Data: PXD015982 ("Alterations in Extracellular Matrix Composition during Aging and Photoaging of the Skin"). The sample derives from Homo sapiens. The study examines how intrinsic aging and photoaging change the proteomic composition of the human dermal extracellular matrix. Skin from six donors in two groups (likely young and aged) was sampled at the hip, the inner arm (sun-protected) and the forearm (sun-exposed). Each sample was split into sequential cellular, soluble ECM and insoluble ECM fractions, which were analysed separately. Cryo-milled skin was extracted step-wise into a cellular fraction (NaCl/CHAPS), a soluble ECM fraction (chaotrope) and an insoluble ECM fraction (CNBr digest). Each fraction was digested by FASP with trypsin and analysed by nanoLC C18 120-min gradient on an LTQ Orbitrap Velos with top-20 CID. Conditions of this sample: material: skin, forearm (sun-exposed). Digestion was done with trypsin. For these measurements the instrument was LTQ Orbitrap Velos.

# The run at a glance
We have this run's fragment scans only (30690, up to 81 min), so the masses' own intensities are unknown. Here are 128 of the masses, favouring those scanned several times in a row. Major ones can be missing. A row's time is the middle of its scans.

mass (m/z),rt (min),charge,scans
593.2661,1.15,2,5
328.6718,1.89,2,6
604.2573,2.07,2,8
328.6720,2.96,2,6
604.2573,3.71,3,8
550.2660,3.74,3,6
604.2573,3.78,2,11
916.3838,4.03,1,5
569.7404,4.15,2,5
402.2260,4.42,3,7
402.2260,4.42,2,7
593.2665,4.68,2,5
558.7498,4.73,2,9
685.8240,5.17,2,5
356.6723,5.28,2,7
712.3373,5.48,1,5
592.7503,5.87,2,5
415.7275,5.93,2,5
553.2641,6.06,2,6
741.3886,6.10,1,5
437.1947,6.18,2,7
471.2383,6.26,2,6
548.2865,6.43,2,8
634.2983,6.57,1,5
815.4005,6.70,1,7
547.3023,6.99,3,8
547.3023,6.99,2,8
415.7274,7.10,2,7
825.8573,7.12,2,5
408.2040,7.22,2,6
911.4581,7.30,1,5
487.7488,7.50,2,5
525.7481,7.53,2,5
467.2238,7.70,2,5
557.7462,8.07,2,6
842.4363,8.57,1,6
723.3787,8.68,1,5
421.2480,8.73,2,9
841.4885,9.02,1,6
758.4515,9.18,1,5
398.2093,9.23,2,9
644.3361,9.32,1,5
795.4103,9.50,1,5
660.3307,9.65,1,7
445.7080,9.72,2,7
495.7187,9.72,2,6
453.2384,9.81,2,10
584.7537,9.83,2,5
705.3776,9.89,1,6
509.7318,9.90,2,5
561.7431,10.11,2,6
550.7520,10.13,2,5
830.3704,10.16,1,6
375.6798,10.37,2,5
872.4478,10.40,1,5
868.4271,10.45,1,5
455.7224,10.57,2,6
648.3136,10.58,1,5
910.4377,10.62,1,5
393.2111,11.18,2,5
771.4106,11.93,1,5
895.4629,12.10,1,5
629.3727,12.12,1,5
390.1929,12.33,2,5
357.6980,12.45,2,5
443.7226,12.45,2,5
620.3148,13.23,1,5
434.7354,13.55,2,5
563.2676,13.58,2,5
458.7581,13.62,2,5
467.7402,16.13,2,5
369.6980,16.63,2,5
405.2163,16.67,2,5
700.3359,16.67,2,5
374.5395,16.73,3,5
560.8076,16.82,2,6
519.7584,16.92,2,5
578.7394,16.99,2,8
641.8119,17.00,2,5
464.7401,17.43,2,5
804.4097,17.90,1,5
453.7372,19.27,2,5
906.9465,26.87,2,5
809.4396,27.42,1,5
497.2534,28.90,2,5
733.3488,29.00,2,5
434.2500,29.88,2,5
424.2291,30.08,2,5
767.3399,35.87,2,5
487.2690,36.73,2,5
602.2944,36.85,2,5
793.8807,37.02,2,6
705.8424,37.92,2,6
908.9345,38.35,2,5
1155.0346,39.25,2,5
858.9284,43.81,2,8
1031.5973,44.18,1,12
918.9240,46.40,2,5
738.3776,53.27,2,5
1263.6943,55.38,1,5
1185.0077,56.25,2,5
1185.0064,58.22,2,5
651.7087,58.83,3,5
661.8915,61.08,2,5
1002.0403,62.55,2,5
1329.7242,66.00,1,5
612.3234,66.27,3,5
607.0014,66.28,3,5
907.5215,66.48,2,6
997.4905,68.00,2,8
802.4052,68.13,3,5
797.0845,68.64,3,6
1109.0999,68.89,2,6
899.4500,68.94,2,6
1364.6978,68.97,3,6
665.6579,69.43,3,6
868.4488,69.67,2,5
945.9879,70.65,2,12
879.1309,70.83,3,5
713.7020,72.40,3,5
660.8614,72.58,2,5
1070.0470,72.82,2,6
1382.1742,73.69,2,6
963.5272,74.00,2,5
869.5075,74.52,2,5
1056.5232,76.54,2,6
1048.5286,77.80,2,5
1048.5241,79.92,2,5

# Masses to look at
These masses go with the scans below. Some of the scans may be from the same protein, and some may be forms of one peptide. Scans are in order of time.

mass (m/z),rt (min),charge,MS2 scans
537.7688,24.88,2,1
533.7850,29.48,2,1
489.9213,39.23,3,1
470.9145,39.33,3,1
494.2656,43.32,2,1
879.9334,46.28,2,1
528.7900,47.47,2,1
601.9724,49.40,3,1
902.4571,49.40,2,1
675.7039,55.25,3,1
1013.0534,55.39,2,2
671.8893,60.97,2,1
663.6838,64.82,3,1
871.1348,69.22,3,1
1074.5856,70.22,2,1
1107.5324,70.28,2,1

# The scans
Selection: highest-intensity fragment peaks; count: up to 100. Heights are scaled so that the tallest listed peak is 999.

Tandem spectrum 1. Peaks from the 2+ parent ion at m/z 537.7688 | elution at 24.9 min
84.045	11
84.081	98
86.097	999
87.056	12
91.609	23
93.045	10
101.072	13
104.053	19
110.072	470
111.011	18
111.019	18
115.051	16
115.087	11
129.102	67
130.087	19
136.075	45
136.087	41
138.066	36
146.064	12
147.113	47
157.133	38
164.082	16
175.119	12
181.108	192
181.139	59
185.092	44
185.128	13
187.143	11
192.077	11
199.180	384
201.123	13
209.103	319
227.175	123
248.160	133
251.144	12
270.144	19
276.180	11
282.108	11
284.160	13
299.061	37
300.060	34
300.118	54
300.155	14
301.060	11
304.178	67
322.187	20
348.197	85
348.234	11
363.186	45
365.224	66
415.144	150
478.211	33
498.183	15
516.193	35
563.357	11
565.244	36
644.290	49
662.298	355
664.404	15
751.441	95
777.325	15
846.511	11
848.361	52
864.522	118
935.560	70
Best hit: ILADPSDDTK [99%]
Source protein: Epiplakin (EPPK1, P58107)
Fragment matches: 147.113: y1 | 248.160: y2 | 363.186: y3 | 478.211: y4 | 565.244: y5 | 662.298: y6 | 777.325: y7 | 848.361: y8 | 227.175: b2 | 129.102: y1-18 | 130.087: y1-17 | 644.290: y6-18 | 199.180: a2 | 157.133: int(LA-28) | 185.092: int(PS) | 185.128: int(LA) | 282.108: int(DPS-18) | 300.118: int(DPS) | 300.155: int(LAD) | 415.144: int(DPSD) | 516.193: int(PSDDT) | 84.081: K-17 immonium | 86.097: L/I immonium

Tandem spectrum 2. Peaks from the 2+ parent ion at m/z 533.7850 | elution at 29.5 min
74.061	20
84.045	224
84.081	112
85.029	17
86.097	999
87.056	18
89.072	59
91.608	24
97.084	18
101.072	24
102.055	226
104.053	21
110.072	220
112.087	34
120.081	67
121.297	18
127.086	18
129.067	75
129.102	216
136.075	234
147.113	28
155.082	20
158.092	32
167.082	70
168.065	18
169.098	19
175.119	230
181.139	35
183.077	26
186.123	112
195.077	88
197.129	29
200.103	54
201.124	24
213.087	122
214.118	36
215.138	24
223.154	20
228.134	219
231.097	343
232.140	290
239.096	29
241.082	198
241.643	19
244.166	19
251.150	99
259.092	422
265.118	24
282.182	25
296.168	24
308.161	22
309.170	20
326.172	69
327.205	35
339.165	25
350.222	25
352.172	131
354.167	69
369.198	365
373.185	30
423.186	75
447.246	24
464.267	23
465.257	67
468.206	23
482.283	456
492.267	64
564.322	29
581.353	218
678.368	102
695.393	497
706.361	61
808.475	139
Best hit: EEINVLHGR [99%]
Source protein: Fibroleukin (FGL2, Q14314)
Fragment matches: 175.119: y1 | 232.140: y2 | 369.198: y3 | 482.283: y4 | 241.643: y4(2+) | 581.353: y5 | 695.393: y6 | 808.475: y7 | 259.092: b2 | 158.092: y1-17 | 352.172: y3-17 | 465.257: y4-17 | 564.322: y5-17 | 678.368: y6-17 | 241.082: b2-18 | 354.167: b3-18 | 468.206: b4-18 | 102.055: a1 | 231.097: a2 | 186.123: int(NV-28) | 214.118: int(NV) | 223.154: int(LH-28) | 228.134: int(IN) | 251.150: int(LH) | 327.205: int(INV) | 84.045: E-18 immonium | 86.097: L/I immonium | 87.056: N immonium | 110.072: H immonium | 112.087: R-17 immonium

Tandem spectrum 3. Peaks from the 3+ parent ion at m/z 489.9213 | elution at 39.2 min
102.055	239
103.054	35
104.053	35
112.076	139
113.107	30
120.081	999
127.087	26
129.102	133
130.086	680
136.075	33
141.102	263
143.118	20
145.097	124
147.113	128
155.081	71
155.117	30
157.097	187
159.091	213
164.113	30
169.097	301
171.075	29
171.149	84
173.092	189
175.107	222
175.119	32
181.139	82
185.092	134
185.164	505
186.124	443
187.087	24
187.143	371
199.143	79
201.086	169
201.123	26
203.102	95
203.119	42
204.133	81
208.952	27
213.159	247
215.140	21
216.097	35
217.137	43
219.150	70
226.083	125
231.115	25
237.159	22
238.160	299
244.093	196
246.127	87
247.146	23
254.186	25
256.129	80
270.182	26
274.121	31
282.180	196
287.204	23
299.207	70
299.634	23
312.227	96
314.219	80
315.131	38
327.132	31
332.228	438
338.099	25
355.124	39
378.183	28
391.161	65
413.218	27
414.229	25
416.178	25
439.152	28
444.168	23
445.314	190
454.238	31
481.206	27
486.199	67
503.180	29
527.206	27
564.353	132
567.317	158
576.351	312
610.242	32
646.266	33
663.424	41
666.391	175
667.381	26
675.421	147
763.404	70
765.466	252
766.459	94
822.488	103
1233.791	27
Best hit: TTAENEFVMLK(cam)K [75%]; else other [25%]
Source protein: Keratin, type II cytoskeletal 5 (KRT5, P13647) (or a close relative), if the peptide is right
Fragment matches: 147.113: y1 | 332.228: y2 | 445.314: y3 | 576.351: y4 | 675.421: y5 | 822.488: y6 | 203.102: b2 | 646.266: b6 | 129.102: y1-18 | 130.086: y1-17 | 314.219: y2-18 | 185.092: b2-18 | 256.129: b3-18 | 175.107: a2 | 315.131: int(AEN) | 378.183: int(FVM) | 391.161: int(NEF) | 416.178: int(TAEN) | 444.168: int(AENE) | 102.055: E immonium | 104.053: M immonium | 120.081: F immonium

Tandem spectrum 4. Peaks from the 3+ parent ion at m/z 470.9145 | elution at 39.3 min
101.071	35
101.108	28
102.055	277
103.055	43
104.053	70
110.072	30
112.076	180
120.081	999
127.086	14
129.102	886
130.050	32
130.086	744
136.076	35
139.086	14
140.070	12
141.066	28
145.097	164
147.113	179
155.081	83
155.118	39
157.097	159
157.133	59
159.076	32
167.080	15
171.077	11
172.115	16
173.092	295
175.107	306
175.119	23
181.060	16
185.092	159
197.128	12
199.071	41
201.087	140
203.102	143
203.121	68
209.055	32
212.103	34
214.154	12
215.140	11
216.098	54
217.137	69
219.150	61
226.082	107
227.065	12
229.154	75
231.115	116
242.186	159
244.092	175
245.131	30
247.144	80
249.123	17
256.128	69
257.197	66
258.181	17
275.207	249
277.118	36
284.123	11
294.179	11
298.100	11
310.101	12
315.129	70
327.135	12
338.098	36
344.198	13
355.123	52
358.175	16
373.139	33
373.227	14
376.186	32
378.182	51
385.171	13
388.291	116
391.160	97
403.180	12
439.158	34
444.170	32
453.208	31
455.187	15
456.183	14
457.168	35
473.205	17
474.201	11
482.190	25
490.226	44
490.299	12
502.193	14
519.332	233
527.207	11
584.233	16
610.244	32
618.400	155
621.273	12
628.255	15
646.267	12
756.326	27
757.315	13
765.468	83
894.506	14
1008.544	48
Best hit: TTAENEFVMLKK [99%]
Source protein: Keratin, type II cytoskeletal 5 (KRT5, P13647) (or a close relative)
Fragment matches: 147.113: y1 | 275.207: y2 | 388.291: y3 | 519.332: y4 | 618.400: y5 | 765.468: y6 | 894.506: y7 | 1008.544: y8 | 203.102: b2 | 403.180: b4 | 646.267: b6 | 129.102: y1-18 | 130.086: y1-17 | 257.197: y2-18 | 258.181: y2-17 | 185.092: b2-18 | 256.128: b3-18 | 385.171: b4-18 | 628.255: b6-18 | 175.107: a2 | 145.097: int(TA-28) | 155.081: int(TA-18) | 173.092: int(TA) | 201.087: int(AE) | 203.121: int(VM-28) | 216.098: int(EN-28) | 217.137: int(ML-28) | 219.150: int(FV-28) | 226.082: int(EN-18) | 231.115: int(VM) | 242.186: int(LK) | 244.092: int(EN) | 245.131: int(ML) | 247.144: int(FV) | 249.123: int(EF-28) | 277.118: int(EF) | 315.129: int(AEN) | 344.198: int(VML) | 358.175: int(EFV-18) | 373.227: int(MLK) | 376.186: int(EFV) | 378.182: int(FVM) | 391.160: int(NEF) | 444.170: int(AENE) | 490.226: int(NEFV) | 101.108: K immonium | 102.055: E immonium | 104.053: M immonium | 120.081: F immonium

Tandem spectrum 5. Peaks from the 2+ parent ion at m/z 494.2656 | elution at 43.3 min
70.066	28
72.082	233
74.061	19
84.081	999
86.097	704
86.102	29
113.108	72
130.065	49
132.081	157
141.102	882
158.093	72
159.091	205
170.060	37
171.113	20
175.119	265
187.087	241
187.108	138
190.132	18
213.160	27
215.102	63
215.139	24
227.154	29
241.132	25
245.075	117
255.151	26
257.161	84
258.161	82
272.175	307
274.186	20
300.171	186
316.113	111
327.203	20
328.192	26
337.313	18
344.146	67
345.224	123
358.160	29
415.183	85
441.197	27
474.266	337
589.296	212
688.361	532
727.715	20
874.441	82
Best hit: LWVDEAVR [99%]
Source protein: Epiplakin (EPPK1, P58107)
Fragment matches: 175.119: y1 | 274.186: y2 | 345.224: y3 | 474.266: y4 | 589.296: y5 | 688.361: y6 | 874.441: y7 | 300.171: b2 | 158.093: y1-17 | 257.161: y2-17 | 272.175: a2 | 171.113: int(AV) | 187.108: int(VD-28) | 215.102: int(VD) | 245.075: int(DE) | 316.113: int(DEA) | 344.146: int(VDE) | 415.183: int(VDEA) | 72.082: V immonium | 86.097: L/I immonium | 159.091: W immonium

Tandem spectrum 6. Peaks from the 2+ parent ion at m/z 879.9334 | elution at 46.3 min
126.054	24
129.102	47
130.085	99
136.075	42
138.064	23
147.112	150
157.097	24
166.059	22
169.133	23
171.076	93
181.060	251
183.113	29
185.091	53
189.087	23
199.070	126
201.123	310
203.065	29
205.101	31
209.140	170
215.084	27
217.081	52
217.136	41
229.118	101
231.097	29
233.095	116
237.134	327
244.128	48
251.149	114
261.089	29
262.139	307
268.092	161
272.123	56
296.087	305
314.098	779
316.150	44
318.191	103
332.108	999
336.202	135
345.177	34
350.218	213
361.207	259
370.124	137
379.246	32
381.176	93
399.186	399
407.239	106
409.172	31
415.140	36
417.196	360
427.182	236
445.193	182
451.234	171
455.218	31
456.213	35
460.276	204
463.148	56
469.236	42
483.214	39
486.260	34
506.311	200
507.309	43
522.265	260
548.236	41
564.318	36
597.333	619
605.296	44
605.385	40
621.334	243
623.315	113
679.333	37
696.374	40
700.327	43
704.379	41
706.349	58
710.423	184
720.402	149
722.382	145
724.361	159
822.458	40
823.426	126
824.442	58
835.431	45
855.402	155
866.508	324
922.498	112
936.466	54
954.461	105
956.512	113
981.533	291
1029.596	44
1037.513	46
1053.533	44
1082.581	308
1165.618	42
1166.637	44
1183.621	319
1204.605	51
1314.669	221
Best hit: ESDIMTTN(deam)GVIHVVDK [99%]
Source protein: Periostin (POSTN, Q15063)
Fragment matches: 147.112: y1 | 262.139: y2 | 361.207: y3 | 460.276: y4 | 597.333: y5 | 710.423: y6 | 866.508: y8 | 981.533: y9 | 1082.581: y10 | 1183.621: y11 | 1314.669: y12 | 217.081: b2 | 332.108: b3 | 445.193: b4 | 129.102: y1-18 | 130.085: y1-17 | 244.128: y2-18 | 1165.618: y11-18 | 199.070: b2-18 | 314.098: b3-18 | 427.182: b4-18 | 189.087: a2 | 417.196: a4 | 157.097: int(GV) | 201.123: int(DI-28) | 203.065: int(SD) | 205.101: int(MT-28) | 209.140: int(HV-28) | 215.084: int(MT-18) | 229.118: int(DI) | 233.095: int(MT) | 237.134: int(HV) | 251.149: int(IH) | 272.123: int(N(deam)GV) | 316.150: int(SDI) | 336.202: int(HVV) | 350.218: int(VIH) | 407.239: int(GVIH)

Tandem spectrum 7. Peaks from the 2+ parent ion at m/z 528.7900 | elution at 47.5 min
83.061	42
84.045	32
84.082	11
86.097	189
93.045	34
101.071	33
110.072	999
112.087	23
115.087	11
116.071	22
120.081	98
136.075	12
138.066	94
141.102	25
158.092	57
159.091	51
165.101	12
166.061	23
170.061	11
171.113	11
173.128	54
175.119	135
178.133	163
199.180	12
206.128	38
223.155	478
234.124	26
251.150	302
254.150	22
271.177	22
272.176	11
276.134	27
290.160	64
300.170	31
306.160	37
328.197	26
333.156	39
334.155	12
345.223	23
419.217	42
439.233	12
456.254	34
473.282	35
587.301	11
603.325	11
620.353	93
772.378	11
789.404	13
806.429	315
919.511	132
Best hit: HLWFQGIR [99%]
Source protein: Epiplakin (EPPK1, P58107)
Fragment matches: 175.119: y1 | 345.223: y3 | 473.282: y4 | 620.353: y5 | 806.429: y6 | 919.511: y7 | 251.150: b2 | 158.092: y1-17 | 271.177: y2-17 | 328.197: y3-17 | 456.254: y4-17 | 603.325: y5-17 | 789.404: y6-17 | 419.217: b3-18 | 223.155: a2 | 171.113: int(GI) | 272.176: int(LW-28) | 276.134: int(FQ) | 300.170: int(LW) | 306.160: int(WF-28) | 333.156: int(FQG) | 334.155: int(WF) | 84.045: Q-17 immonium | 86.097: L/I immonium | 101.071: Q immonium | 110.072: H immonium | 112.087: R-17 immonium | 120.081: F immonium | 159.091: W immonium

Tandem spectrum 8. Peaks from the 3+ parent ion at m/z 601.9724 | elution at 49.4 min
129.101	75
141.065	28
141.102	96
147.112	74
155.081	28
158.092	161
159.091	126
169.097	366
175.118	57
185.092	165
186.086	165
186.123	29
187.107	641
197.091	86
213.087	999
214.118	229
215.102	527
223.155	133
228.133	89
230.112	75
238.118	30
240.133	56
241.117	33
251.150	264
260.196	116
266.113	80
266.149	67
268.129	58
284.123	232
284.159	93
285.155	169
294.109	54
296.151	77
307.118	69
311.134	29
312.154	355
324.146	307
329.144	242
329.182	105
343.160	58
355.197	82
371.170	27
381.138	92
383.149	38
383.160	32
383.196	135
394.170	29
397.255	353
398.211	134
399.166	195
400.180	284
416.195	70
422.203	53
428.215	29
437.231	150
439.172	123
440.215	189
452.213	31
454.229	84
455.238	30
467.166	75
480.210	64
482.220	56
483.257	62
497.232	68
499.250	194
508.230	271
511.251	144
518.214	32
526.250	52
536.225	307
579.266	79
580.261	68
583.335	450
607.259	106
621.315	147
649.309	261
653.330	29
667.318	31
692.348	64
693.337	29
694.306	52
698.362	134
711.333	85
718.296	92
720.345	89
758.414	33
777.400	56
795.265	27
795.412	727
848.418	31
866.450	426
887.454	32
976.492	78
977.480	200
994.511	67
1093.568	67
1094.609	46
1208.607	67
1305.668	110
Best hit: VDVNAPDVQAPDWHLK [99%]
Source protein: Neuroblast differentiation-associated protein AHNAK (AHNAK, Q09666)
Fragment matches: 147.112: y1 | 260.196: y2 | 397.255: y3 | 583.335: y4 | 698.362: y5 | 795.412: y6 | 398.211: y6(2+) | 866.450: y7 | 994.511: y8 | 1093.568: y9 | 1208.607: y10 | 1305.668: y11 | 653.330: y11(2+) | 215.102: b2 | 428.215: b4 | 499.250: b5 | 711.333: b7 | 129.101: y1-18 | 777.400: y6-18 | 976.492: y8-18 | 977.480: y8-17 | 197.091: b2-18 | 482.220: b5-17 | 694.306: b7-17 | 187.107: a2 | 284.123: int(APD) | 285.155: int(VNA) | 312.154: int(PDV) | 329.144: int(DVN) | 343.160: int(DVQ) | 399.166: int(PDW) | 400.180: int(DVNA) | 437.231: int(WHL) | 439.172: int(DWH) | 440.215: int(PDVQ) | 511.251: int(PDVQA) | 536.225: int(PDWH) | 649.309: int(PDWHL) | 159.091: W immonium

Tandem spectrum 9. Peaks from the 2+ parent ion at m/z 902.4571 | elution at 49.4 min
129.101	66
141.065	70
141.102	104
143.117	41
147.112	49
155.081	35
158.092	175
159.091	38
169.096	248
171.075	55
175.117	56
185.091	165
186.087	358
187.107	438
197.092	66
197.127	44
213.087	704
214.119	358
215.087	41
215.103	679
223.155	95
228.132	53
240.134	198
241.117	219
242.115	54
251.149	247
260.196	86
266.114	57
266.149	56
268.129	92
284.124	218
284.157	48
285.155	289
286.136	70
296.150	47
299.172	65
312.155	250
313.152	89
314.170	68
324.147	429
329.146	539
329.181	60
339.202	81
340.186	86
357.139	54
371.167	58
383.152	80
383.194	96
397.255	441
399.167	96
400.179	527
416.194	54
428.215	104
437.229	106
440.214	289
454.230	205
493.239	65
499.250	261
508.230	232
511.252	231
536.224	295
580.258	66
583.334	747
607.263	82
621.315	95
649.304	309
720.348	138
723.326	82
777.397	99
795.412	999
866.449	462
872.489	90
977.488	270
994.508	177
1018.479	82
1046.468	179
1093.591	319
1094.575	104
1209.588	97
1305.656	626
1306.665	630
The same neutral mass as scan 8, in a different charge state and at about the same time. Recurring here: scan 8's y1, y2, y3, y4, y6, y7, y8 and y11.
Best hit: VDVNAPDVQAPDWHLK [99%]
Source protein: Neuroblast differentiation-associated protein AHNAK (AHNAK, Q09666)
Fragment matches: 147.112: y1 | 260.196: y2 | 397.255: y3 | 583.334: y4 | 795.412: y6 | 866.449: y7 | 994.508: y8 | 1305.656: y11 | 215.103: b2 | 314.170: b3 | 428.215: b4 | 499.250: b5 | 129.101: y1-18 | 777.397: y6-18 | 977.488: y8-17 | 197.092: b2-18 | 187.107: a2 | 284.124: int(APD) | 285.155: int(VNA) | 299.172: int(VQA) | 312.155: int(PDV) | 329.146: int(DVN) | 383.194: int(APDV) | 399.167: int(PDW) | 400.179: int(DVNA) | 437.229: int(WHL) | 440.214: int(PDVQ) | 511.252: int(PDVQA) | 536.224: int(PDWH) | 649.304: int(PDWHL) | 159.091: W immonium | 1306.665: y11 13C

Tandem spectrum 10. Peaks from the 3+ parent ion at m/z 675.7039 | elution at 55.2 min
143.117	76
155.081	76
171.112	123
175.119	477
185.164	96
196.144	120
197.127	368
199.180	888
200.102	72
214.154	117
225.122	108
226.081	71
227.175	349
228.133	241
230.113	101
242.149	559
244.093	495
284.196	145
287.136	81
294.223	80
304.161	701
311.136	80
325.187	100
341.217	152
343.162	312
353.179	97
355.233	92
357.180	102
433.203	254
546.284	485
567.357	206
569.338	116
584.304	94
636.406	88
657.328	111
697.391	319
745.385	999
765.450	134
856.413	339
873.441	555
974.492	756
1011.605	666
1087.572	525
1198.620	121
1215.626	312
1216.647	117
Best hit: IIGAVDQIQLTQAQLEER [99%]
Source protein: Caveolae-associated protein 1 (CAVIN1, Q6NZI2)
Fragment matches: 175.119: y1 | 304.161: y2 | 433.203: y3 | 546.284: y4 | 745.385: y6 | 873.441: y7 | 974.492: y8 | 1087.572: y9 | 1215.626: y10 | 227.175: b2 | 284.196: b3 | 355.233: b4 | 697.391: b7 | 287.136: y2-17 | 856.413: y7-17 | 199.180: a2 | 143.117: int(IG-28) | 171.112: int(IG) | 200.102: int(QA) | 214.154: int(QI-28) | 228.133: int(GAV) | 230.113: int(TQ) | 242.149: int(QI) | 244.093: int(DQ) | 341.217: int(IGAV) | 343.162: int(VDQ)

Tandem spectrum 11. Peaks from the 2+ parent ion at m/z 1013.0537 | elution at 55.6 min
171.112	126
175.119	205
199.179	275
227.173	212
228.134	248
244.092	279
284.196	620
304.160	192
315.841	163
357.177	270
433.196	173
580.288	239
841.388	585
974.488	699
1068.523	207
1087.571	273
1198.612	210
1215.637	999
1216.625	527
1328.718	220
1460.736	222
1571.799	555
Same neutral mass as scan 10, at another charge and at about the same time. Shared peaks include scan 10's b2, b3, y1, y2, y8, y9 and y10.
Best hit: IIGAVDQIQLTQAQLEER [99%]
Source protein: Caveolae-associated protein 1 (CAVIN1, Q6NZI2)
Fragment matches: 175.119: y1 | 304.160: y2 | 974.488: y8 | 1087.571: y9 | 1215.637: y10 | 1328.718: y11 | 1571.799: y13 | 227.173: b2 | 284.196: b3 | 1198.612: y10-17 | 199.179: a2 | 171.112: int(IG) | 228.134: int(GAV) | 244.092: int(DQ) | 357.177: int(DQI)

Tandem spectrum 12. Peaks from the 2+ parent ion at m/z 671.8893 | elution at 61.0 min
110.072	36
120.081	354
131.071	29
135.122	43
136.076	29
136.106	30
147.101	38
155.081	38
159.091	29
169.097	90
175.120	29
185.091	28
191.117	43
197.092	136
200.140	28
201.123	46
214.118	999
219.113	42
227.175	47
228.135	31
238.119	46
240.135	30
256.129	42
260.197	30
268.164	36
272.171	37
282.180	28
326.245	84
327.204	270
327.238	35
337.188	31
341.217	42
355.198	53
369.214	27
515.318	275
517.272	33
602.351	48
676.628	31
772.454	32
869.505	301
Best hit: VNLFPGLSPSALK [99%]
Source protein: 182 kDa tankyrase-1-binding protein (TNKS1BP1, Q9C0C2)
Fragment matches: 260.197: y2 | 515.318: y5 | 602.351: y6 | 772.454: y8 | 869.505: y9 | 214.118: b2 | 327.204: b3 | 197.092: b2-17 | 155.081: int(PG) | 185.091: int(SP) | 200.140: int(NL-28) | 201.123: int(LS) | 228.135: int(NL) | 238.119: int(PSA-18) | 256.129: int(PSA) | 268.164: int(PGL) | 355.198: int(PGLS) | 369.214: int(PSAL) | 120.081: F immonium

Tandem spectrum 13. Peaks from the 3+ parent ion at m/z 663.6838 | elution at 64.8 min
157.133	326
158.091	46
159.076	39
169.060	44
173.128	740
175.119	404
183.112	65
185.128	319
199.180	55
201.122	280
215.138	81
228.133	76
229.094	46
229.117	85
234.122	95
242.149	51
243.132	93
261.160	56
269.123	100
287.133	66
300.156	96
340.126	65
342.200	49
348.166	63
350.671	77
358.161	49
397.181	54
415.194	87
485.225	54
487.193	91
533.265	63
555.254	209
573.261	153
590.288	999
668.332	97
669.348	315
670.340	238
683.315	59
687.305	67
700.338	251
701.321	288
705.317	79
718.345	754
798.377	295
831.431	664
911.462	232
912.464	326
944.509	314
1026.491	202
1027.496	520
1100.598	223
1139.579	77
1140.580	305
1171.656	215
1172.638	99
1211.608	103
Best hit: SLEGGNFIAGVLIQGTQER [99%]
Source protein: Epiplakin (EPPK1, P58107)
Fragment matches: 175.119: y1 | 533.265: y4 | 590.288: y5 | 718.345: y6 | 831.431: y7 | 944.509: y8 | 1100.598: y10 | 1171.656: y11 | 201.122: b2 | 705.317: b7 | 158.091: y1-17 | 287.133: y2-17 | 415.194: y3-17 | 573.261: y5-17 | 700.338: y6-18 | 701.321: y6-17 | 350.671: y6-18(2+) | 183.112: b2-18 | 687.305: b7-18 | 173.128: a2 | 157.133: int(IA-28) | 159.076: int(GT) | 185.128: int(IA) | 215.138: int(LE-28) | 228.133: int(AGV) | 229.094: int(GGN) | 242.149: int(IQ) | 243.132: int(LE) | 261.160: int(FI) | 300.156: int(LEG)

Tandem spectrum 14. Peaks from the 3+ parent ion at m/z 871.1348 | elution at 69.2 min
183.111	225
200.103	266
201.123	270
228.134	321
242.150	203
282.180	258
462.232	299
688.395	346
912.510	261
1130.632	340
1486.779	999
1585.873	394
Best hit: LSVEEAVAAGVVGGEIQEK(cam)LLSAER [35%]; else other [65%]
Source protein: Epiplakin (EPPK1, P58107), if the peptide is right
Fragment matches: 462.232: y4 | 688.395: y6 | 1130.632: y9 | 1486.779: y13 | 1585.873: y14 | 201.123: b2 | 183.111: b2-18 | 282.180: b3-18 | 200.103: int(AAG) | 228.134: int(AGV) | 242.150: int(IQ)

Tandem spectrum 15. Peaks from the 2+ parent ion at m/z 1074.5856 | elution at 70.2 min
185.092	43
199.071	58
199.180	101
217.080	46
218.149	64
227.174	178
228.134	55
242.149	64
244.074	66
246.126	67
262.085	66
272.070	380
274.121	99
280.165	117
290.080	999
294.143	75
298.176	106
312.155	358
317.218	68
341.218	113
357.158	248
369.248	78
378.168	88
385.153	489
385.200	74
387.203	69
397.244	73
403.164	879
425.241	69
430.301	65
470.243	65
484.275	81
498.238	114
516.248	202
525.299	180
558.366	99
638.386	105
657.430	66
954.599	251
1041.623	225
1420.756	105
Best hit: EC(cam)IILVDTYSPSLVQLVAK [99%]
Source protein: Proactivator polypeptide-like 1 (PSAPL1, Q6NUJ1)
Fragment matches: 218.149: y2 | 317.218: y3 | 430.301: y4 | 558.366: y5 | 657.430: y6 | 954.599: y9 | 1041.623: y10 | 1420.756: y13 | 290.080: b2 | 403.164: b3 | 516.248: b4 | 272.070: b2-18 | 385.153: b3-18 | 498.238: b4-18 | 262.085: a2 | 185.092: int(SP) | 199.071: int(DT-18) | 199.180: int(II-28) | 217.080: int(DT) | 227.174: int(II) | 228.134: int(VQ) | 242.149: int(QL) | 246.126: int(C(cam)I-28) | 274.121: int(C(cam)I) | 280.165: int(PSL-18) | 298.176: int(PSL) | 341.218: int(LVQ) | 387.203: int(C(cam)II) | 397.244: int(PSLV) | 525.299: int(PSLVQ) | 638.386: int(PSLVQL)

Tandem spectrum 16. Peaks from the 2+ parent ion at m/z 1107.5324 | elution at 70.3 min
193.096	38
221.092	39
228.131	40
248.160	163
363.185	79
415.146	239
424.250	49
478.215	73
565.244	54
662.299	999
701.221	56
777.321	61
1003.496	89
Best hit: GYFDQM(ox)LNLILLDPSDDTK [90%]
Source protein: Epiplakin (EPPK1, P58107)
Fragment matches: 248.160: y2 | 363.185: y3 | 478.215: y4 | 565.244: y5 | 662.299: y6 | 777.321: y7 | 1003.496: y9 | 221.092: b2 | 193.096: a2 | 415.146: int(DPSD)

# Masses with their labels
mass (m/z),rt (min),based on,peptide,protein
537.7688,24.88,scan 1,ILADPSDDTK,EPPK1
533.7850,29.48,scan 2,EEINVLHGR,FGL2
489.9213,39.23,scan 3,TTAENEFVMLK(cam)K (uncertain),"KRT5 (or a close relative), if the peptide is right"
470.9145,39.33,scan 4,TTAENEFVMLKK,KRT5 (or a close relative)
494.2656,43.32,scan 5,LWVDEAVR,EPPK1
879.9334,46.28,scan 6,ESDIMTTN(deam)GVIHVVDK,POSTN
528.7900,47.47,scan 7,HLWFQGIR,EPPK1
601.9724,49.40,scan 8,VDVNAPDVQAPDWHLK,AHNAK
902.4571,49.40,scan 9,VDVNAPDVQAPDWHLK,AHNAK
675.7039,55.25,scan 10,IIGAVDQIQLTQAQLEER,CAVIN1
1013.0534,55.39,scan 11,IIGAVDQIQLTQAQLEER,CAVIN1
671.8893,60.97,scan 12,VNLFPGLSPSALK,TNKS1BP1
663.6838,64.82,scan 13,SLEGGNFIAGVLIQGTQER,EPPK1
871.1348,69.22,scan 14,LSVEEAVAAGVVGGEIQEK(cam)LLSAER (only a guess),"EPPK1, if the peptide is right"
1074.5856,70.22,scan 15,EC(cam)IILVDTYSPSLVQLVAK,PSAPL1
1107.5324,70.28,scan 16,GYFDQM(ox)LNLILLDPSDDTK,EPPK1

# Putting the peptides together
- Scans 1, 5, 7, 13 and 16: 5 peptides of Epiplakin (EPPK1, P58107). These scans cover residues 337-344, 747-765, 1566-1584, 1717-1726 and 2171-2178 of its 5088 residues. Scan 14 may belong here too.